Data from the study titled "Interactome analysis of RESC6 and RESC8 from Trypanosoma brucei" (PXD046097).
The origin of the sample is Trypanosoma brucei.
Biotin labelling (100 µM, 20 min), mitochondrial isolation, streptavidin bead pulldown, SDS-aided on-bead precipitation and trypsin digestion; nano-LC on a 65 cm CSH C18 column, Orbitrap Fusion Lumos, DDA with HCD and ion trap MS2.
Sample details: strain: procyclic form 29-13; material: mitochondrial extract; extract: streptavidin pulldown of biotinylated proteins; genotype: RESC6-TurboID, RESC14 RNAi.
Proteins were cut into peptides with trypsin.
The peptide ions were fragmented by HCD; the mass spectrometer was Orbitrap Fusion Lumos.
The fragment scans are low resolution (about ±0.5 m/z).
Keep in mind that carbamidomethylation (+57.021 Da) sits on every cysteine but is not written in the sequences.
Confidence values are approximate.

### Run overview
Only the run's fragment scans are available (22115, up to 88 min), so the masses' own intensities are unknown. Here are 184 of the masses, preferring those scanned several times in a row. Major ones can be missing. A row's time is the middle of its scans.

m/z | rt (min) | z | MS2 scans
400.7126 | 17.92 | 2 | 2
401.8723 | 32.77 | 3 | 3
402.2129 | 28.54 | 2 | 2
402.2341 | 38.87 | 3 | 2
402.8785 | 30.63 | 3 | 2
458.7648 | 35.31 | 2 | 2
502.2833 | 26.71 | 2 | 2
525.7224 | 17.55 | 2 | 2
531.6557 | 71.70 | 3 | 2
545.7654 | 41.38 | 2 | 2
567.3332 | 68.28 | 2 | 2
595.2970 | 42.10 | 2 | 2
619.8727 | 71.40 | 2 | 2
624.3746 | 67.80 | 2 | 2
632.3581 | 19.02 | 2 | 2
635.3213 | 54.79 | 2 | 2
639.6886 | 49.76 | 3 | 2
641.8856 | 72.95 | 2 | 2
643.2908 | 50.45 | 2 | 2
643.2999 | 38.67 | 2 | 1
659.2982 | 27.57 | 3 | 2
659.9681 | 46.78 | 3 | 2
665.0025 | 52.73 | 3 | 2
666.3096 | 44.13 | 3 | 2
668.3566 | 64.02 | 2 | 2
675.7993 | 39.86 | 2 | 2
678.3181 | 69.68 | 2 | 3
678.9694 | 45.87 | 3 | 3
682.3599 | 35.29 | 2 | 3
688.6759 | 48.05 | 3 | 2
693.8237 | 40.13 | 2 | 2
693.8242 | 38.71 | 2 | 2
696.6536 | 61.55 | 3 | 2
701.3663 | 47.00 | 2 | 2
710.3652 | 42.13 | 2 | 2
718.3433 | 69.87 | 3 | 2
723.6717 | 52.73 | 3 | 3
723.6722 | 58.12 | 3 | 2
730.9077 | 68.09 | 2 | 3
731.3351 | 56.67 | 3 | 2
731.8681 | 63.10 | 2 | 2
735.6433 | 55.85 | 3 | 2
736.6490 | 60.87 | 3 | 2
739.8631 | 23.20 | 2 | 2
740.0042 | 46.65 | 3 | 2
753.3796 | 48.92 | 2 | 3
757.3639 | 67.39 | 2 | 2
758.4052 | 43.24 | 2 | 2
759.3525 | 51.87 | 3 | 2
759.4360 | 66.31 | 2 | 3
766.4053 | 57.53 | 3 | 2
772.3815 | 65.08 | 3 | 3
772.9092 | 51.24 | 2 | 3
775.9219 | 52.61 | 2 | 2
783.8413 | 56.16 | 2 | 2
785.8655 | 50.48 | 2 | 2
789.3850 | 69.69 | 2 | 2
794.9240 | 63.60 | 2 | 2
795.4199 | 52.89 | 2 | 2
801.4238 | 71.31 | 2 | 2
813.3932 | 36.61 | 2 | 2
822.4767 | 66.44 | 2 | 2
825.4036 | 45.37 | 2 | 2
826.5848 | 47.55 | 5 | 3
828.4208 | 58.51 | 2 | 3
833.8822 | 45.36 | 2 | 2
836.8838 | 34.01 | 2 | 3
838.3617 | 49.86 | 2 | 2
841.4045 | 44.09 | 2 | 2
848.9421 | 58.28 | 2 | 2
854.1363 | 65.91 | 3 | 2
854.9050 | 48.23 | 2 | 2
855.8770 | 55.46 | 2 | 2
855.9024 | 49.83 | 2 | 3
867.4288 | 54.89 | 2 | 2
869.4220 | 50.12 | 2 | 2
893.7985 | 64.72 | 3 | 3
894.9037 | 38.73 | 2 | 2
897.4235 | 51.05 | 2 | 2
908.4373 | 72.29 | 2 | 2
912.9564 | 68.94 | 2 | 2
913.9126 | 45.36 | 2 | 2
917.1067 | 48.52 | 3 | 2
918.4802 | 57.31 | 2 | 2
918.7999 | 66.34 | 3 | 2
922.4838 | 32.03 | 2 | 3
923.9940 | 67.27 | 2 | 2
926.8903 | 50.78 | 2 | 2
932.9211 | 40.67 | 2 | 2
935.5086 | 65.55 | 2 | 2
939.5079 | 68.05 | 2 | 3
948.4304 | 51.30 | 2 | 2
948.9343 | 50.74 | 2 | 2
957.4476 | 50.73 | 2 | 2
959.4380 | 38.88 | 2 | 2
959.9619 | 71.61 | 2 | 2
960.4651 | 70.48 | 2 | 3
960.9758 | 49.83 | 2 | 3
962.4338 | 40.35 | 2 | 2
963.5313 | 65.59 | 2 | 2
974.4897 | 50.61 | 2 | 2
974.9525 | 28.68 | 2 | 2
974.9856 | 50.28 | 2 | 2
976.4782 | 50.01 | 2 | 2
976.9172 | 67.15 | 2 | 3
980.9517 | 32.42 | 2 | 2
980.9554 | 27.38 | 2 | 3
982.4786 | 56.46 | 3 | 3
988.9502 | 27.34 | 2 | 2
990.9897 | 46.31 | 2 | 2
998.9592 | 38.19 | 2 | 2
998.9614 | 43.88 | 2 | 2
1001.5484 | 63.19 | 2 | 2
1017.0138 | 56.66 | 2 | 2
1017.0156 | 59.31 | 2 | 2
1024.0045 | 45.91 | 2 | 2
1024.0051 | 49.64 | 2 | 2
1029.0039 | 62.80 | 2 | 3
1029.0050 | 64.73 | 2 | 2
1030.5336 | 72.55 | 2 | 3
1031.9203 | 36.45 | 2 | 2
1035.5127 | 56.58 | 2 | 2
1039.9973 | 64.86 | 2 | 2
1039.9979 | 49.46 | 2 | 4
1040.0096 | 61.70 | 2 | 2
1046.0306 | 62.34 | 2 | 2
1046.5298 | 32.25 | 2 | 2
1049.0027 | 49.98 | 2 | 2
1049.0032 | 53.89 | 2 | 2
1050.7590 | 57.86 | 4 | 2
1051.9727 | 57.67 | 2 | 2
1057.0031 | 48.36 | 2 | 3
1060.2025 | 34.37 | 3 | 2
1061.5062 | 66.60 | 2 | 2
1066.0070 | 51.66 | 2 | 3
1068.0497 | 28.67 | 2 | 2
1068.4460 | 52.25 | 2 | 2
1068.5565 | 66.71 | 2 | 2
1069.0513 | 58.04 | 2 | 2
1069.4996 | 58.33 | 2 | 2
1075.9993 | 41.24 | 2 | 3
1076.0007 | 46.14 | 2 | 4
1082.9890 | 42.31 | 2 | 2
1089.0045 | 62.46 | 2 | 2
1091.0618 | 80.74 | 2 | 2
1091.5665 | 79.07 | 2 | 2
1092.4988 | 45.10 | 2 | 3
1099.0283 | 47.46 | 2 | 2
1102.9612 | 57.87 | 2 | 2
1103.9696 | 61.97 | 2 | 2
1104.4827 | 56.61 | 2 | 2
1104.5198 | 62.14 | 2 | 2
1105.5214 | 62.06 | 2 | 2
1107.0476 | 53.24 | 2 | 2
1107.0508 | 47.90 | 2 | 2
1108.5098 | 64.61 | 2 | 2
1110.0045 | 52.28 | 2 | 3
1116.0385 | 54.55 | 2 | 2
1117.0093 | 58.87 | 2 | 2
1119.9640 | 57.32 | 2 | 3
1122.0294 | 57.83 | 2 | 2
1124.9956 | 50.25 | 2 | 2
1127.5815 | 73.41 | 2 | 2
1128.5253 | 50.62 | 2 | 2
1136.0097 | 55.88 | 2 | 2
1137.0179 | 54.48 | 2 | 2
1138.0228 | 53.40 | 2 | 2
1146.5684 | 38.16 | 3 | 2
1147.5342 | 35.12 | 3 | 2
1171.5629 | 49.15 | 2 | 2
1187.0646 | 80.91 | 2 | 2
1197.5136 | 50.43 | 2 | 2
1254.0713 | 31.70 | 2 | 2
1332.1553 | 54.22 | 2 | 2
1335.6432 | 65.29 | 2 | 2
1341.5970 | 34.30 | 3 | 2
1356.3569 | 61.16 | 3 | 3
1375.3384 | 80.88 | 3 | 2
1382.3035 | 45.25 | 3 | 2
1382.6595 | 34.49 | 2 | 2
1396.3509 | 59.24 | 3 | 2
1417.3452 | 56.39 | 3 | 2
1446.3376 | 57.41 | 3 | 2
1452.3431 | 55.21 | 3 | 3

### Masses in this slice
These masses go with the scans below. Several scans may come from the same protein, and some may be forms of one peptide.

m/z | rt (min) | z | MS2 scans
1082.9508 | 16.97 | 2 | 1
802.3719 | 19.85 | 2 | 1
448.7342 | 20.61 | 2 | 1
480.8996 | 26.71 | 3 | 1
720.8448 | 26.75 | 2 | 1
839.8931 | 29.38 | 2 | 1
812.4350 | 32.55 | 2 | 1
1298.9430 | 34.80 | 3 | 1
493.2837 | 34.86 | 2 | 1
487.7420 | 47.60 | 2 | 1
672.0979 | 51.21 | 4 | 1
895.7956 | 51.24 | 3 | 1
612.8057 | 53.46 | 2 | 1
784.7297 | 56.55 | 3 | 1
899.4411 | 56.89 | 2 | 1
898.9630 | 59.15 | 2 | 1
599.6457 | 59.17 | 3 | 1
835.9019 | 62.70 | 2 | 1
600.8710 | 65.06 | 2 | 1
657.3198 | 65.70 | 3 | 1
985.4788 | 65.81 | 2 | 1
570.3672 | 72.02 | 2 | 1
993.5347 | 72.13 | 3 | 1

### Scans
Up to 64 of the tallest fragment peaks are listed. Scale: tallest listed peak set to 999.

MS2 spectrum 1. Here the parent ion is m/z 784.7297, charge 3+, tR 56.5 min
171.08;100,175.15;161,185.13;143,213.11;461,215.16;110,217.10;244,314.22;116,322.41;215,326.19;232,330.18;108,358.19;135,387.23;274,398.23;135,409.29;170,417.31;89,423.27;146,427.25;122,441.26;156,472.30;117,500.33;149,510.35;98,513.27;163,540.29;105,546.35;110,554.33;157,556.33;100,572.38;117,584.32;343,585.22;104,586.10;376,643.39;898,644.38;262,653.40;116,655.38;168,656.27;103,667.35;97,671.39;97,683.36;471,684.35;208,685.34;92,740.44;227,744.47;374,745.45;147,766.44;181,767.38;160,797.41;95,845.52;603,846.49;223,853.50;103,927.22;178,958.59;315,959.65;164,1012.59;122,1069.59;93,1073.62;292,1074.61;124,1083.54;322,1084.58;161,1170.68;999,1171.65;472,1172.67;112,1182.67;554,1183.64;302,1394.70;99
Marked peaks:
y1 +R 175.15
y3 +LE 417.31
y4 +E 546.35
y5 +P 643.39
y5^2 322.41
y6 +T 744.47
y7 +T 845.52
y7^2 423.27
y8 +L 958.59
y9 +D 1073.62
y10 +P 1170.68
y10^2 586.10
y16^2 927.22
b2 +TD 217.10
b3 +L 330.18
b4 +G 387.23
b5 +I 500.33
b9 1012.59
b10 +A 1083.54
b11 +V 1182.67
b13 +PD 1394.70
a5 472.30
y5 13C 644.38
y6 13C 745.45
y7 13C 846.49
y8 13C 959.65
y9 13C 1074.61
b10 13C 1084.58
y10 13C 1171.65
b11 13C 1183.64
Peptide candidates:
1. TDLGIPYHDAVPDLTTPELER, 0.99

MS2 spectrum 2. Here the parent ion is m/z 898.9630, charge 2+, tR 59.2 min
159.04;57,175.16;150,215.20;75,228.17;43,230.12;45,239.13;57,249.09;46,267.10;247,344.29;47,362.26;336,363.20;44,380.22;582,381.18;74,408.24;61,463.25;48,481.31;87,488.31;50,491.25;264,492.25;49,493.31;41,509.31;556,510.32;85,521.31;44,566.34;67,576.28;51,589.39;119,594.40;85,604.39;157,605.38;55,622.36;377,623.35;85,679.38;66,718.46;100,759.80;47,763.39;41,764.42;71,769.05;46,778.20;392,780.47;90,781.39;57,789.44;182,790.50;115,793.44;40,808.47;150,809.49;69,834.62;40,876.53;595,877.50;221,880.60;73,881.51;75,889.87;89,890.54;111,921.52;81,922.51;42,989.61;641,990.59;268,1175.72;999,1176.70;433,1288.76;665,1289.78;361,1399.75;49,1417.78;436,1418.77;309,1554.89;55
Marked peaks:
y1 +R 175.16
y4 +ALE 488.31
y5 +T 589.39
y6 +E 718.46
y7 +A 789.44
y8 +S 876.53
y9 +L 989.61
y10 +W 1175.72
y11 +L 1288.76
y12 +E 1417.78
y13 +H 1554.89
y13^2 778.20
y14^2 +I 834.62
b3 +EIH 380.22
b4 +E 509.31
b5 +L 622.36
b6 +W 808.47
b7 +L 921.52
y12-H2O 1399.75
y13-H2O^2 769.05
b3-H2O 362.26
b4-H2O 491.25
b5-H2O 604.39
a2 215.20
a4 481.31
a5 594.40
a6 780.47
parent-H2O^2 889.87
W immonium 159.04
b3 13C 381.18
b4 13C 510.32
b5 13C 623.35
b6 13C 809.49
y8 13C 877.50
b7 13C 922.51
y10 13C 1176.70
y11 13C 1289.78
y12 13C 1418.77
Peptide candidates:
1. EIHELWLSAETALER, 0.99

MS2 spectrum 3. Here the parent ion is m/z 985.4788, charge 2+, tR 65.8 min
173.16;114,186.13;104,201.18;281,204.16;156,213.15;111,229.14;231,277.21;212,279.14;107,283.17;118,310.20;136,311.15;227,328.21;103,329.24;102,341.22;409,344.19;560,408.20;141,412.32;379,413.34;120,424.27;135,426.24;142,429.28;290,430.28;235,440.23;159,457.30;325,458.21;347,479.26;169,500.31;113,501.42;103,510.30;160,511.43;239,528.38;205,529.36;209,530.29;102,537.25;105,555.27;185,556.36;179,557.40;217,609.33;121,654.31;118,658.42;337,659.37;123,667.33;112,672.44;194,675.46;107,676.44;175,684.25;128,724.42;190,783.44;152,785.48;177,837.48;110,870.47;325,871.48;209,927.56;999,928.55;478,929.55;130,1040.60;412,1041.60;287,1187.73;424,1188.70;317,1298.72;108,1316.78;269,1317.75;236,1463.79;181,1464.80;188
Marked peaks:
y2 +GK 204.16
y3 +H 341.22
y4 +A 412.32
y5 +V 511.43
y6 +F 658.42
y8 +PD 870.47
y9 +G 927.56
y10 +L 1040.60
y11 +F 1187.73
y12 +E 1316.78
y13 +F 1463.79
b2 +VE 229.14
b3 +D 344.19
b5 +YF 654.31
b6 +E 783.44
y2-H2O 186.13
y12-H2O 1298.72
a2 201.18
a4 479.26
y4 13C 413.34
y6 13C 659.37
y9 13C 928.55
y10 13C 1041.60
y11 13C 1188.70
y12 13C 1317.75
y13 13C 1464.80
Peptide candidates:
1. VEDYFEFLGPDFVAHGK, 0.90

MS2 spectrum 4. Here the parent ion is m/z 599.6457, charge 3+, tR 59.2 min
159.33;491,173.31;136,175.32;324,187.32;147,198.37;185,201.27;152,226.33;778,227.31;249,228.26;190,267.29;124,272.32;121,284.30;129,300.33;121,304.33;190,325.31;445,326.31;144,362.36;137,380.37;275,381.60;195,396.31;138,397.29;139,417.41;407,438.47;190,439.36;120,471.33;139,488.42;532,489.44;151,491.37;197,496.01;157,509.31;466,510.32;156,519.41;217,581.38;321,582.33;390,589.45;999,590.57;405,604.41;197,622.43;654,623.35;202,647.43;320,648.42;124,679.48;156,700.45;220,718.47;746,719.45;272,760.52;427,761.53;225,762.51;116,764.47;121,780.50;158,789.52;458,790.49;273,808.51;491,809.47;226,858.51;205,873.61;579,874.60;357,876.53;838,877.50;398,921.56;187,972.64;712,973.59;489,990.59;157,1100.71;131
The same neutral mass as scan 2, at another charge and at about the same time. The peaks in common include scan 2's b6, b7, y1, y4, y5, y6, y7 and y8.
Marked peaks:
y1 +R 175.32
y2 +E 304.33
y3 +L 417.41
y4 +A 488.42
y5 +T 589.45
y6 +E 718.47
y7 +A 789.52
y8 +S 876.53
b3 +EIH 380.37
b4 +E 509.31
b5 +L 622.43
b6 +W 808.51
b7 +L 921.56
y4-NH3 471.33
y8-H2O 858.51
b3-H2O 362.36
b4-H2O 491.37
b5-H2O 604.41
b8-H2O 990.59
a6 780.50
y6-H2O or y12-H2O^2 700.45
W immonium 159.33
y4 13C 489.44
b4 13C 510.32
y5 13C 590.57
b5 13C 623.35
y6 13C 719.45
b6 13C 809.47
y8 13C 877.50
Peptide candidates:
1. EIHELWLSAETALER, 0.99

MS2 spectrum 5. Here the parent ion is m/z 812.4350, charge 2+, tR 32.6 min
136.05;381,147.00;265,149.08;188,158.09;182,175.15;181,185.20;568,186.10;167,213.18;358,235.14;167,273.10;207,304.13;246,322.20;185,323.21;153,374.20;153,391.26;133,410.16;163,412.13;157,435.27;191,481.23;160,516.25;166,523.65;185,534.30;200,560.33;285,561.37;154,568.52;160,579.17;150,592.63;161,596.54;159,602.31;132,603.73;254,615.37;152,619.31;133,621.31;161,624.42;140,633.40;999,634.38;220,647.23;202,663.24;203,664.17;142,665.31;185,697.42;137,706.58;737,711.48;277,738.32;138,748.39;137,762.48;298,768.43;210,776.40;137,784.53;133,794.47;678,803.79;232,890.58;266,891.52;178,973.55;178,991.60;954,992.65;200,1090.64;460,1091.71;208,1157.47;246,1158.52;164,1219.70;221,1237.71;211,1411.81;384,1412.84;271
Marked peaks:
y8 762.48
y9 +K 890.58
y10 +T 991.60
y11 +V 1090.64
y12 +F 1237.71
y12^2 619.31
y14 +SS 1411.81
y14^2 706.58
b2 +LV 213.18
b5 +SSF 534.30
y12-H2O 1219.70
b5-H2O 516.25
a2 185.20
b6-H2O or y7-H2O 615.37
y7 or b6 633.40
y10-H2O or b9-H2O 973.55
parent-H2O^2 803.79
y9 13C 891.52
y10 13C 992.65
y11 13C 1091.71
y14 13C 1412.84
Peptide candidates:
1. LVSSFVTKEPSGTGSK, 0.99

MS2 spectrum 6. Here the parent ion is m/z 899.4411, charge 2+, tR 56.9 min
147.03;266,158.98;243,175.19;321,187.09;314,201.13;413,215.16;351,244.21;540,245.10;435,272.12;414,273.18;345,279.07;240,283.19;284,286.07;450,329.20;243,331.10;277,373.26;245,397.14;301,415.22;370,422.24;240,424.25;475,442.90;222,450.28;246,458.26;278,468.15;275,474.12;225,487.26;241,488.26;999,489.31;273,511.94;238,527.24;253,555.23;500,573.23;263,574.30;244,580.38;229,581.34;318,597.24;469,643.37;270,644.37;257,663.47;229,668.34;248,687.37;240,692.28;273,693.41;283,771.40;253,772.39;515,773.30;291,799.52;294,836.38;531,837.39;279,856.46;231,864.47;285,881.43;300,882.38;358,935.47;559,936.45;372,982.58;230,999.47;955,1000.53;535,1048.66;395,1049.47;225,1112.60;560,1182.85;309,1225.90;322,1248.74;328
Marked peaks:
y1 +K 147.03
y2 +P 244.21
y4 +PM[Oxidation] 488.26
y6 +GF 692.28
y8 +GS 836.38
y9 +Y 999.47
y10 +I 1112.60
b2 +DV 215.16
b3 +A 286.07
b4 +E 415.22
b6 +AS 573.23
b8 +LI 799.52
y3-H2O 373.26
b4-H2O 397.14
b5-H2O 468.15
b6-H2O 555.23
b7-H2O 668.34
a2 187.09
a5 458.26
y4 13C 489.31
y8 13C 837.39
y9 13C 1000.53
Peptide candidates:
1. DVAEASLIYGSGFPM[Oxidation]PK, 0.99

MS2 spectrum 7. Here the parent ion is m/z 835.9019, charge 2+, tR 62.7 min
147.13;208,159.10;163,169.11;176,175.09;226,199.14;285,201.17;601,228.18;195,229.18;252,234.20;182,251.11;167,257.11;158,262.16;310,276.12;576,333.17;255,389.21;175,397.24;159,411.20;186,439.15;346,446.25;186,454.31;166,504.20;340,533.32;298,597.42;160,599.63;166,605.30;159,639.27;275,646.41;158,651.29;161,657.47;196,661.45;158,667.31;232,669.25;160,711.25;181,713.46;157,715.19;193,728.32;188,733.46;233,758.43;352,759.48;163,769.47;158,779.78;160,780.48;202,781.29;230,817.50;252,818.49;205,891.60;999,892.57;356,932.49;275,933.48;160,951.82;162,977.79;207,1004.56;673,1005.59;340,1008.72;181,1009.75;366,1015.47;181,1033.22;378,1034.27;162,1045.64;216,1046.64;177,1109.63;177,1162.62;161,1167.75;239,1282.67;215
Marked peaks:
y1 +K 147.13
y3 +DA 333.17
y5 +SL 533.32
y6 +L 646.41
y7 +S 733.46
y9 +GT 891.60
y10 +L 1004.56
y11 +Y 1167.75
y12 +D 1282.67
b2 +DI 229.18
b3 +C 389.21
b4 +D 504.20
b5 +Y 667.31
b6 +L 780.48
y8-NH3 817.50
a2 201.17
a5 639.27
y4 or y9^2 446.25
y9 13C 892.57
y10 13C 1005.59
Peptide candidates:
1. DICDYLGTSLSLDAK, 0.99

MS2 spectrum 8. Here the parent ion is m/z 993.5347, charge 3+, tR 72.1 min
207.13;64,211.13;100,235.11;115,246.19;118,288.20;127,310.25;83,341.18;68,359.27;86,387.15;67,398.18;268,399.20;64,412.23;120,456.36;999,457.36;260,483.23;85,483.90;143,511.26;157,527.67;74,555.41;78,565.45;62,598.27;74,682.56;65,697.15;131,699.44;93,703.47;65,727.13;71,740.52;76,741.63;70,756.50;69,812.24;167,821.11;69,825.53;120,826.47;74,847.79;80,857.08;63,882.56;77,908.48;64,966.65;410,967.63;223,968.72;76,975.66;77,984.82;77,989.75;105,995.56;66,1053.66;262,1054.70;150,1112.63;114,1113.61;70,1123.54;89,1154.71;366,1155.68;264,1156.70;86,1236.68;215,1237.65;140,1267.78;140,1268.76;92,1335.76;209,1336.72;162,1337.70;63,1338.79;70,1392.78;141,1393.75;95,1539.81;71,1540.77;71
Marked peaks:
y2 +VK 246.19
y3 +L 359.27
y4 +P 456.36
y5 +V 555.41
y7 +NA 740.52
y9 +PE 966.65
y9^2 483.90
y10 +S 1053.66
y11 +T 1154.71
y12 +I 1267.78
y13 +A 1338.79
b2 +SF 235.11
b3 +Y 398.18
b4 +L 511.26
b7 +PYH 908.48
b8 +S 995.56
b10 +AG 1123.54
b11 +L 1236.68
b12 +V 1335.76
b13 +G 1392.78
b13^2 697.15
b14 +F 1539.81
b15^2 +T 821.11
b15-H2O^2 812.24
a2 207.13
b3 13C 399.20
y4 13C 457.36
y9 13C 967.63
y10 13C 1054.70
y11 13C 1155.68
b11 13C 1237.65
y12 13C 1268.76
b12 13C 1336.72
b13 13C 1393.75
b14 13C 1540.77
Peptide candidates:
1. SFYLPYHSAGLVGFTAITSPENAVPLVK, 0.99

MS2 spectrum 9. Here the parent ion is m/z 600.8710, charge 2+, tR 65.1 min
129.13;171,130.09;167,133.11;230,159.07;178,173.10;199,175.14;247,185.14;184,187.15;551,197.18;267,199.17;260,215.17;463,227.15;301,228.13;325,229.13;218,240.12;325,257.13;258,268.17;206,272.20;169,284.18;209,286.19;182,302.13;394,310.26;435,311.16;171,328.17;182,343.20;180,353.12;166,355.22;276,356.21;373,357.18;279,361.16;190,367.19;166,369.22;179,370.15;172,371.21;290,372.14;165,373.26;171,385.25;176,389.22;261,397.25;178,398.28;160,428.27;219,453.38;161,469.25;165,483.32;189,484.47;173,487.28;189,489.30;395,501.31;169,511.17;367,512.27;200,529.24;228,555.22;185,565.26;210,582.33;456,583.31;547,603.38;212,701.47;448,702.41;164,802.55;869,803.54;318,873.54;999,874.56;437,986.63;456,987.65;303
Marked peaks:
y1 +R 175.14
y4 +SNI 489.30
y6 +VL 701.47
y7 +T 802.55
y8 +A 873.54
y9 +I 986.63
b2 +LT 215.17
b3 +I 328.17
y3-NH3 385.25
b2-H2O 197.18
b3-H2O 310.26
a2 187.15
a4 371.21
y6 13C 702.41
y7 13C 803.54
y8 13C 874.56
y9 13C 987.65
Peptide candidates:
1. LTIATVLSNIR, 0.99

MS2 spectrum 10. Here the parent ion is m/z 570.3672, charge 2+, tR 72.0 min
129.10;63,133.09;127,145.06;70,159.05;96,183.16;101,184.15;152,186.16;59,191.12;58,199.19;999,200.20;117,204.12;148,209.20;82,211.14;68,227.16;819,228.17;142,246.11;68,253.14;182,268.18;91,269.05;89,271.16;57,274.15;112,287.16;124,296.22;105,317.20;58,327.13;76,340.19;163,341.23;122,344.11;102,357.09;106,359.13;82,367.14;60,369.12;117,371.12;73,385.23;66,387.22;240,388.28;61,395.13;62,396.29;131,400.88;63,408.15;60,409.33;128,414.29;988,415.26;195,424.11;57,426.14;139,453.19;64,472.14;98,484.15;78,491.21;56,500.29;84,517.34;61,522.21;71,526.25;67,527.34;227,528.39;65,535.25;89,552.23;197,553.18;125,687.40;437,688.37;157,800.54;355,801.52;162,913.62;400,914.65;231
Marked peaks:
y2 +GK 204.12
y3 +L 317.20
y4 +P 414.29
y5 +L 527.34
y6 +C 687.40
y6^2 344.11
y7 +L 800.54
y7^2 400.88
y8 +L 913.62
b2 +LL 227.16
b3 +L 340.19
y1-H2O 129.10
y2-H2O 186.16
y4-H2O 396.29
b2-H2O 209.20
a2 199.19
y4 13C 415.26
y5 13C 528.39
y6 13C 688.37
y7 13C 801.52
y8 13C 914.65
Peptide candidates:
1. LLLLCLPLGK, 0.99

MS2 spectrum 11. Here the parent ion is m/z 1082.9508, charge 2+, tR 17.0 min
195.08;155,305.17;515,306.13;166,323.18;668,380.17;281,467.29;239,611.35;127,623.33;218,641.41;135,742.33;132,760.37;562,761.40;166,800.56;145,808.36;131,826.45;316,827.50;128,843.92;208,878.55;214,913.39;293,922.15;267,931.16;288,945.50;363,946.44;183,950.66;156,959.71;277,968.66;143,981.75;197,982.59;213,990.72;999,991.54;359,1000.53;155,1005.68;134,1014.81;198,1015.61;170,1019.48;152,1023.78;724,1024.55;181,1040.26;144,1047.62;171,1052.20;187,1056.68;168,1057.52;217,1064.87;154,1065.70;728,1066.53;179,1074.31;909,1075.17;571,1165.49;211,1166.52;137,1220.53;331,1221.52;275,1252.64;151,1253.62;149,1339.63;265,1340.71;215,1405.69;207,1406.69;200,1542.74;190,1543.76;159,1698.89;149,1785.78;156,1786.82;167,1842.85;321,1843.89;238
Marked peaks: nothing assigned
Peptide candidates: unknown

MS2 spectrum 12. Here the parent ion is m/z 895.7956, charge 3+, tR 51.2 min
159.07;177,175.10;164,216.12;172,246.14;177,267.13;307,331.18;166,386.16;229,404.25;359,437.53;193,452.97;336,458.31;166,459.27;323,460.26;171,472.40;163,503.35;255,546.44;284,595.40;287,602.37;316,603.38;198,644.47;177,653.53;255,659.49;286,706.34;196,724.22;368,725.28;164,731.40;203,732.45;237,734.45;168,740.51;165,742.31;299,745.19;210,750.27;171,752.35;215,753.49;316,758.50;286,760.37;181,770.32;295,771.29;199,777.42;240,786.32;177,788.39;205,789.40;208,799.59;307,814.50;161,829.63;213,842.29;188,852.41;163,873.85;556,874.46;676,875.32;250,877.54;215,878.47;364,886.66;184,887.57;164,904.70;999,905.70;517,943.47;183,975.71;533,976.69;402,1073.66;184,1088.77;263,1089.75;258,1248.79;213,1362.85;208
Marked peaks:
y2 +VK 246.14
y4 +VL 458.31
y5 +H 595.40
y8 +PLV 904.70
y8^2 452.97
y9 +A 975.71
y10 +L 1088.77
y11 +C 1248.79
y12 +N 1362.85
y13^2 +T 732.45
b2 +EH 267.13
b3 +H 404.25
b4 +V 503.35
b5 +V 602.37
b8 +SNA 874.46
b14^2 799.59
y8-H2O 886.66
b3-H2O 386.16
b7-NH3 786.32
b9-H2O 943.47
b12-H2O^2 653.53
b8 13C 875.32
y8 13C 905.70
y9 13C 976.69
Peptide candidates:
1. EHHVVSNASCTTNCLAPLVHVLVK, 0.99

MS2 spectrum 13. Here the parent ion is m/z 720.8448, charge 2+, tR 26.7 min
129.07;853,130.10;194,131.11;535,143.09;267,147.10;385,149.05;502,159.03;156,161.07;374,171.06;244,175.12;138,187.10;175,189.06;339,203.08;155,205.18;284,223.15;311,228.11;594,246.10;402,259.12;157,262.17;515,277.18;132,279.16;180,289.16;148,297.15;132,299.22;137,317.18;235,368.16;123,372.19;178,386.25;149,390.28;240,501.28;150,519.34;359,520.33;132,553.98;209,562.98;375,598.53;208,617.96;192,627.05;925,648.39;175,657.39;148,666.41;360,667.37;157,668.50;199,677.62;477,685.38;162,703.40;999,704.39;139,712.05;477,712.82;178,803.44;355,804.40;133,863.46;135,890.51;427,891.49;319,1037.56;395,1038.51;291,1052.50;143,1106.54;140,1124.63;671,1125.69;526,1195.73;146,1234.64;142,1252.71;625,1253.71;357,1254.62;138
Marked peaks:
y1 +K 147.10
y2 +D 262.17
y3 +K 390.28
y4 +E 519.34
y5 +F 666.41
y6 +H 803.44
y7 +S 890.51
y8 +F 1037.56
y9 +S 1124.63
y9^2 562.98
y10 +A 1195.73
y10^2 598.53
y11 +G 1252.71
y11^2 627.05
y12^2 +T 677.62
b2 +ST 189.06
b3 +G 246.10
b4 +A 317.18
y1-H2O 129.07
y3-H2O 372.19
y4-H2O 501.28
y5-H2O 648.39
y9-H2O 1106.54
y9-H2O^2 553.98
y11-H2O 1234.64
y11-H2O^2 617.96
y12-H2O^2 668.50
b2-H2O 171.06
b3-H2O 228.11
b4-H2O 299.22
b5-H2O 386.25
a2 161.07
a4 289.16
parent-H2O^2 712.05
y4 13C 520.33
y5 13C 667.37
y6 13C 804.40
y8 13C 1038.51
y9 13C 1125.69
y11 13C 1253.71
Peptide candidates:
1. STGASFSHFEKDK, 0.99

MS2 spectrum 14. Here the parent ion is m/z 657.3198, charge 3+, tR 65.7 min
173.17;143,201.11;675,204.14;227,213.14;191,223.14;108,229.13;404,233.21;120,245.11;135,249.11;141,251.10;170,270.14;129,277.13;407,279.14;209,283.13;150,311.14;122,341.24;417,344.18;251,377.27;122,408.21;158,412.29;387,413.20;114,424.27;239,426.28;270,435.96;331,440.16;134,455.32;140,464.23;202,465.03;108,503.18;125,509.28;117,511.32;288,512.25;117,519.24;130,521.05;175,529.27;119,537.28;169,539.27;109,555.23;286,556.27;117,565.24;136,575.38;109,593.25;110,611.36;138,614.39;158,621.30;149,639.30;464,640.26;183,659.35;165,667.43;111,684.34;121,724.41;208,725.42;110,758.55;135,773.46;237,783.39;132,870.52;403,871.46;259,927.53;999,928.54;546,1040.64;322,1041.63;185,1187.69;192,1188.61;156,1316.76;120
Same neutral mass as scan 3, in a different charge state and at about the same time. Recurring here: scan 3's y3, y4, y5, y8, y9, y10, y11 and y12.
Marked peaks:
y2 +GK 204.14
y3 +H 341.24
y4 +A 412.29
y5 +V 511.32
y7 +DF 773.46
y8 +P 870.52
y8^2 435.96
y9 +G 927.53
y9^2 464.23
y10 +L 1040.64
y10^2 521.05
y11 +F 1187.69
y12 +E 1316.76
b2 +VE 229.13
b3 +D 344.18
b6 +YFE 783.39
y9-H2O^2 455.32
a2 201.11
y4 13C 413.20
y5 13C 512.25
y9 13C 928.54
y10 13C 1041.63
y11 13C 1188.61
Peptide candidates:
1. VEDYFEFLGPDFVAHGK, 0.99

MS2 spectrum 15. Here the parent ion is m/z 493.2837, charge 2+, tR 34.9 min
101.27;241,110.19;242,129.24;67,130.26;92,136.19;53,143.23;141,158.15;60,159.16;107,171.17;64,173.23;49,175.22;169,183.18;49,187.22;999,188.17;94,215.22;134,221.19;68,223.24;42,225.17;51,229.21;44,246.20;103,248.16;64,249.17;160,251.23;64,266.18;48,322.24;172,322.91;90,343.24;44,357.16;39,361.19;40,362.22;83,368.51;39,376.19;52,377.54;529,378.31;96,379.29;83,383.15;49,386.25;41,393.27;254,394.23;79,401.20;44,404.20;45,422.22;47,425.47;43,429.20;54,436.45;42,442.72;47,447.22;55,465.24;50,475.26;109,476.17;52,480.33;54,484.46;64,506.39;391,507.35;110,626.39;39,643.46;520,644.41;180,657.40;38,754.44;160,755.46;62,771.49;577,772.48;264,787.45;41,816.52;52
Marked peaks:
y1 +R 175.22
y2 +A 246.20
y3 +F 393.27
y4 +L 506.39
y5 +H 643.46
y5^2 322.24
y6 +Q 771.49
y6^2 386.25
b2 +TI 215.22
b3 +Q 343.24
b4 +H 480.33
y1-NH3 158.15
y2-NH3 229.21
y3-NH3 376.19
y5-NH3 626.39
y6-NH3 754.44
a2 187.22
H immonium 110.19
y3 13C 394.23
y4 13C 507.35
y5 13C 644.41
y6-NH3 13C 755.46
y6 13C 772.48
Peptide candidates:
1. TIQHLFAR, 0.99

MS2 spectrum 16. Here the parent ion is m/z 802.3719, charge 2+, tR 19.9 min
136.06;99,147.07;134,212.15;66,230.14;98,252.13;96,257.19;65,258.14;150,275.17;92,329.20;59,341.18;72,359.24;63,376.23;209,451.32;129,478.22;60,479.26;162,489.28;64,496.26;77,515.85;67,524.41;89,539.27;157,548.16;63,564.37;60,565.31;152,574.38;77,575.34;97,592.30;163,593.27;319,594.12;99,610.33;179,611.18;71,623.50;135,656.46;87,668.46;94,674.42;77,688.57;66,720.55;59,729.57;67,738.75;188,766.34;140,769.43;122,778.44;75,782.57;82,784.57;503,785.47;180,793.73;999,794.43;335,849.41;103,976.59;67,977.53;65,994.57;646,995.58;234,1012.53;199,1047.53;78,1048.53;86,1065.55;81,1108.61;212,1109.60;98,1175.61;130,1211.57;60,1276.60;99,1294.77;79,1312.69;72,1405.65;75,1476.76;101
Marked peaks:
y1 +K 147.07
y2 +Q 275.17
y3 +T 376.23
y4 +Y 539.27
y5 +E 668.46
y6 +T 769.43
y8 +PQ 994.57
y9 +N 1108.61
y10^2 +H 623.50
b2 +QT 230.14
b4 +EH 496.26
b5 +N 610.33
b9 1065.55
y2-H2O 257.19
y2-NH3 258.14
y8-H2O 976.59
b2-H2O 212.15
b3-H2O 341.18
b4-H2O 478.22
b4-NH3 479.26
b5-H2O 592.30
b5-NH3 593.27
b9-H2O 1047.53
b9-NH3 1048.53
b10-NH3 1211.57
b11-NH3 1312.69
parent-H2O^2 793.73
Y immonium 136.06
b5-NH3 13C 594.12
b5 13C 611.18
y8 13C 995.58
y9 13C 1109.60
Peptide candidates:
1. QTEHNPQTEYTQK, 0.99

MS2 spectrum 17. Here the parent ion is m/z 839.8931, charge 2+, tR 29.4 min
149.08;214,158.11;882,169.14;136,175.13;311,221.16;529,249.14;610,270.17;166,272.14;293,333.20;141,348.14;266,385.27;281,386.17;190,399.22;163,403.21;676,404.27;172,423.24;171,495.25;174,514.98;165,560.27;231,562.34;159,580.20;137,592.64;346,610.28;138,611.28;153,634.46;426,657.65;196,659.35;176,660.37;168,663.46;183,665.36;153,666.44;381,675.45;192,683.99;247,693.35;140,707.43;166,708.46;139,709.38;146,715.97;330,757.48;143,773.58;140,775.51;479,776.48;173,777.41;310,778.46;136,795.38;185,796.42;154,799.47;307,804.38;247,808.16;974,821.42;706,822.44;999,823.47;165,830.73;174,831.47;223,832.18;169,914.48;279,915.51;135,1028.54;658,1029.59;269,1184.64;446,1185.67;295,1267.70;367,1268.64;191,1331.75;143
Marked peaks:
y1 +R 175.13
y2 +P 272.14
y5 +NYN 663.46
y6 +N 777.41
y7 +H 914.48
y8 +N 1028.54
y8^2 514.98
y10 +GV 1184.64
y10^2 592.64
y11 +M[Oxidation] 1331.75
y11^2 666.44
y12^2 +V 715.97
b2 +TF 249.14
b3 +V 348.14
b4 +M[Oxidation] 495.25
y1-NH3 158.11
a2 221.16
parent-H2O^2 830.73
y6 13C 778.46
y7 13C 915.51
y8 13C 1029.59
y10 13C 1185.67
Peptide candidates:
1. TFVM[Oxidation]GVNHNNYNPR, 0.99

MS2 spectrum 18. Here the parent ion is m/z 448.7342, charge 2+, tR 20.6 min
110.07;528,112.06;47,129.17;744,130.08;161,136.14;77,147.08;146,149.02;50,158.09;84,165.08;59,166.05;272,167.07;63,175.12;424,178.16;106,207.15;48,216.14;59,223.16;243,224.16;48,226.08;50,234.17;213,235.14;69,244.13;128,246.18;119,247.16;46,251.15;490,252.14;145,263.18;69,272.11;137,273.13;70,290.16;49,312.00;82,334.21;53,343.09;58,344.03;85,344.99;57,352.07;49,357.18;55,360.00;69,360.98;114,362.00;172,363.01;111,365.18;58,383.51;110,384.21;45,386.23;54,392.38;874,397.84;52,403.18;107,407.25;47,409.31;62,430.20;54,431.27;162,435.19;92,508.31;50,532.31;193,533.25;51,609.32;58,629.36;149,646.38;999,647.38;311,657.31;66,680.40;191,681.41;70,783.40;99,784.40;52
Marked peaks:
y1 +R 175.12
y2 +D 290.16
y3 +I 403.18
y4 +E 532.31
y5 +N 646.38
y6 +H 783.40
y6^2 392.38
b2 +LH 251.15
b3 +N 365.18
y1-NH3 158.09
y2-H2O 272.11
y3-NH3 386.23
b2-NH3 234.17
a2 223.16
H immonium 110.07
y4 13C 533.25
y5 13C 647.38
y6 13C 784.40
Peptide candidates:
1. LHNEIDR, 0.99

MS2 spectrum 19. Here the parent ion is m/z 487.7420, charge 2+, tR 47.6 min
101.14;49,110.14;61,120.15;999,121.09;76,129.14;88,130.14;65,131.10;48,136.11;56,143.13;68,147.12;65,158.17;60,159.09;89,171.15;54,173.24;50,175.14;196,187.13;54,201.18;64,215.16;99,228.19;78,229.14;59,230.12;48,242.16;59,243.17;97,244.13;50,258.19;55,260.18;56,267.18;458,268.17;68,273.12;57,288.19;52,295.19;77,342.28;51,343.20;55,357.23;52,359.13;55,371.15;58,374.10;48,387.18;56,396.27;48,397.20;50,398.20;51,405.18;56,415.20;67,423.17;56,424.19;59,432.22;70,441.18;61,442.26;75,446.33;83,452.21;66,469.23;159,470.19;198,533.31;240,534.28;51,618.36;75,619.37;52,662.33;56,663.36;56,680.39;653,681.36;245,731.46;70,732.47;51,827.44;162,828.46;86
Marked peaks:
y1 +R 175.14
y3 +QE 432.22
y4 +T 533.31
y5 +F 680.39
y6 +F 827.44
b2 +FF 295.19
b3 +F 442.26
y1-NH3 158.17
y3-NH3 415.20
y5-H2O 662.33
y5-NH3 663.36
b3-H2O 424.19
a2 267.18
y4 13C 534.28
y5 13C 681.36
y6 13C 828.46
Peptide candidates:
1. FFFTQER, 0.95

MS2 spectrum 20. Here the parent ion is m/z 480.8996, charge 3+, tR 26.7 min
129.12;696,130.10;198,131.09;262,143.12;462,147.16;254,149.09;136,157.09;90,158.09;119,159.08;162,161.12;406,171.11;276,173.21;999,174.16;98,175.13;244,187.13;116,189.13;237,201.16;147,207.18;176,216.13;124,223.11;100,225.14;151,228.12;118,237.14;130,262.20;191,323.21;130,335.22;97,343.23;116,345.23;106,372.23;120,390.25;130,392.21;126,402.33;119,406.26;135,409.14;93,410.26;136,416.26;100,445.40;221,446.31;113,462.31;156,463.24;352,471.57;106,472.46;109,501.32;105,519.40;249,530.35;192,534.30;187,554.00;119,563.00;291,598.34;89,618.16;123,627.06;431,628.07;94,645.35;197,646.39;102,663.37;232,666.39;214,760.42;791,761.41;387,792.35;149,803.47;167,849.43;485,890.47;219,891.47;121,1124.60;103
Same neutral mass as scan 13, at another charge and at about the same time. The peaks in common include that scan's y3, y5, y6, y7, y9, y9^2, y10^2 and y11^2.
Marked peaks:
y1 +K 147.16
y2 +D 262.20
y3 +K 390.25
y5 +FE 666.39
y6 +H 803.47
y6^2 402.33
y7 +S 890.47
y9 +SF 1124.60
y9^2 563.00
y10^2 +A 598.34
y11^2 +G 627.06
b2 +ST 189.13
y1-H2O 129.12
y3-H2O 372.23
y4-H2O 501.32
b2-H2O 171.11
b3-H2O 228.12
a2 161.12
y4 or y8^2 519.40
y7 13C 891.47
Peptide candidates:
1. STGASFSHFEKDK, 0.99

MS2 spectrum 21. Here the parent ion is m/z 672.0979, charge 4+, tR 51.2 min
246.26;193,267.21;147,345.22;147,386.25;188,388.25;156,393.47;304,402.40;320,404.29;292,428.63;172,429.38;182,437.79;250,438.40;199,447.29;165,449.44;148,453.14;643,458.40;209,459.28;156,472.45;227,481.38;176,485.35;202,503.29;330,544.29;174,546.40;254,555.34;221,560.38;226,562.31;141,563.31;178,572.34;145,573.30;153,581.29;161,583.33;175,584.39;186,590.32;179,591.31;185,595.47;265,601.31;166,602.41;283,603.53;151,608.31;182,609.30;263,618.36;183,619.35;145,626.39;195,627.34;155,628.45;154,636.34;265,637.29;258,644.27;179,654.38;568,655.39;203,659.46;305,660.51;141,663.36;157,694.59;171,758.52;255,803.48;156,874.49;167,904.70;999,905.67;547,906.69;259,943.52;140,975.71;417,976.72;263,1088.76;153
The same neutral mass as scan 12, in a different charge state and at about the same time. Recurring here: that scan's b8, y2, y4, y5, y8, y8^2, y9 and y10.
Marked peaks:
y2 +VK 246.26
y4 +VL 458.40
y5 +H 595.47
y6 +V 694.59
y8 +PL 904.70
y8^2 453.14
y9 +A 975.71
y10 +L 1088.76
b2 +EH 267.21
b3 +H 404.29
b4 +V 503.29
b5 +V 602.41
b6^2 +S 345.22
b7 +N 803.48
b7^2 402.40
b8 +A 874.49
b8^2 437.79
b9^2 +S 481.38
b3-H2O 386.25
b5-H2O 584.39
b9-H2O 943.52
y8 13C 905.67
y9 13C 976.72
Peptide candidates:
1. EHHVVSNASCTTNCLAPLVHVLVK, 0.99

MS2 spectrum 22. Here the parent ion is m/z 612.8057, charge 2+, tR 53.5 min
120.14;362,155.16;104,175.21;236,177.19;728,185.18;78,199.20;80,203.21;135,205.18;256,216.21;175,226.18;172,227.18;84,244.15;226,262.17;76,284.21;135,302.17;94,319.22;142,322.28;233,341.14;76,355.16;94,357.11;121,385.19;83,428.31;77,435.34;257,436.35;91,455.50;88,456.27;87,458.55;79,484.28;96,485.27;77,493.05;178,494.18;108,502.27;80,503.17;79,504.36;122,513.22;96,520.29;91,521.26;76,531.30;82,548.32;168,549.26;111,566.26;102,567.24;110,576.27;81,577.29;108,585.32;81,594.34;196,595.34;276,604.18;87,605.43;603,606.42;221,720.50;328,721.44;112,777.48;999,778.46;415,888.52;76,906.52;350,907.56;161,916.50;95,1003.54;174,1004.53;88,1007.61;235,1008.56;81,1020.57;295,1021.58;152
Marked peaks:
y1 +R 175.21
y2 +F 322.28
y3 +L 435.34
y4 +L 548.32
y5 +G 605.43
y6 +N[Deamidated] 720.50
y7 +G 777.48
y8 +E 906.52
y9 +N 1020.57
b2 +GF 205.18
b3 +N 319.22
y8-H2O 888.52
y9-NH3 1003.54
b3-NH3 302.17
a2 177.19
F immonium 120.14
y3 13C 436.35
y5 13C 606.42
y6 13C 721.44
y7 13C 778.46
y8 13C 907.56
y9-NH3 13C 1004.53
y9 13C 1021.58
Peptide candidates:
1. GFNEGN[Deamidated]GLLFR, 0.90

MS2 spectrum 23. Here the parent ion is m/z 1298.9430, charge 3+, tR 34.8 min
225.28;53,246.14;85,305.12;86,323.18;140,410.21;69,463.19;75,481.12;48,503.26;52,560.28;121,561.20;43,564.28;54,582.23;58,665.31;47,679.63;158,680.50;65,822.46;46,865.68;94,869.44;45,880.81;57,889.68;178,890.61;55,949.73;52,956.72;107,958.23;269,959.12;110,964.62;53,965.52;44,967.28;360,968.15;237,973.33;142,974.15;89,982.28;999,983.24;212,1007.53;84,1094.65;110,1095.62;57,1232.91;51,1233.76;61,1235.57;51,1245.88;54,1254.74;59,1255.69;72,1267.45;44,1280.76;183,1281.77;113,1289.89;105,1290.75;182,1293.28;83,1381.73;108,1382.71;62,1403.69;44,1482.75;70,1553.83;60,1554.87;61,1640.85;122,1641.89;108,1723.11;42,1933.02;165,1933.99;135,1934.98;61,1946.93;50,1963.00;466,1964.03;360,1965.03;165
Marked peaks: nothing assigned
Peptide candidates: unidentified

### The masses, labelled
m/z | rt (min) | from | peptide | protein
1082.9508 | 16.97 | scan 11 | not assigned | -
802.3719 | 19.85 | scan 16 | QTEHNPQTEYTQK | Tb05.29K2.760
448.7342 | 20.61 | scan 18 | LHNEIDR | Tb07.28B13.560
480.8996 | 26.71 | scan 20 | STGASFSHFEKDK | Mitochondrial processing peptidase alpha subunit, putative (Q386B6)
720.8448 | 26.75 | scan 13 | STGASFSHFEKDK | Mitochondrial processing peptidase alpha subunit, putative (Q386B6)
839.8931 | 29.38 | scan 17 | TFVM[Oxidation]GVNHNNYNPR | Glyceraldehyde-3-phosphate dehydrogenase, glycosomal (P22512)
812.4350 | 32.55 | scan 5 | LVSSFVTKEPSGTGSK | Paraflagellar rod component (Q389K9)
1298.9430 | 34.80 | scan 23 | not assigned | -
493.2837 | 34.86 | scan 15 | TIQHLFAR | Uncharacterized protein (Q383D1)
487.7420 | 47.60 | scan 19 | FFFTQER | Tb05.29K2.760
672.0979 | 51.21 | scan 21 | EHHVVSNASCTTNCLAPLVHVLVK | a variant or close relative of Glyceraldehyde-3-phosphate dehydrogenase, glycosomal (P22512)
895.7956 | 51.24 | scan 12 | EHHVVSNASCTTNCLAPLVHVLVK | a variant or close relative of Glyceraldehyde-3-phosphate dehydrogenase, glycosomal (P22512)
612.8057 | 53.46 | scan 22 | GFNEGN[Deamidated]GLLFR | Calpain-like protein, putative (Q4GYZ5)
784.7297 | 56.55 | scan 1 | TDLGIPYHDAVPDLTTPELER | Tb05.29K2.760
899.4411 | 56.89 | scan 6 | DVAEASLIYGSGFPM[Oxidation]PK | 40S ribosomal protein S26 (Q384J9)
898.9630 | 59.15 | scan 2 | EIHELWLSAETALER | Uncharacterized protein (Q383D1)
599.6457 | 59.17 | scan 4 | EIHELWLSAETALER | Uncharacterized protein (Q383D1)
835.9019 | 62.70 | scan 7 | DICDYLGTSLSLDAK | Mitochondrial processing peptidase alpha subunit, putative (Q386B6)
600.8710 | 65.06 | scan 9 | LTIATVLSNIR | Tb05.29K2.760
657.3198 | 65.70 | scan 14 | VEDYFEFLGPDFVAHGK | Letm1 RBD domain-containing protein (Q38CI8)
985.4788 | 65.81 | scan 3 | VEDYFEFLGPDFVAHGK | Letm1 RBD domain-containing protein (Q38CI8)
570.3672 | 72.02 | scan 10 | LLLLCLPLGK | Uncharacterized protein (Q383D1)
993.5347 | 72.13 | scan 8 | SFYLPYHSAGLVGFTAITSPENAVPLVK | Mitochondrial processing peptidase alpha subunit, putative (Q386B6)

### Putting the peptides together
- Scans 1, 9, 16 and 19: 4 peptides of Uncharacterized protein (Tb05.29K2.760, Q57VV7). These scans cover residues 42-52, 180-186, 312-324 and 404-424 of its 493 residues.
- Scans 2, 4, 10 and 15: 3 peptides of Uncharacterized protein (Tb11.01.3300, Q383D1). These scans cover residues 69-83, 120-129 and 156-163 of its 282 residues.
- Scans 7, 8, 13 and 20: 3 peptides of Mitochondrial processing peptidase alpha subunit, putative (Tb11.02.1480, Q386B6). These scans cover residues 125-137, 383-410 and 448-462 of its 518 residues.
- Scans 12, 17 and 21: 2 peptides of Glyceraldehyde-3-phosphate dehydrogenase, glycosomal (P22512) or of its close relatives.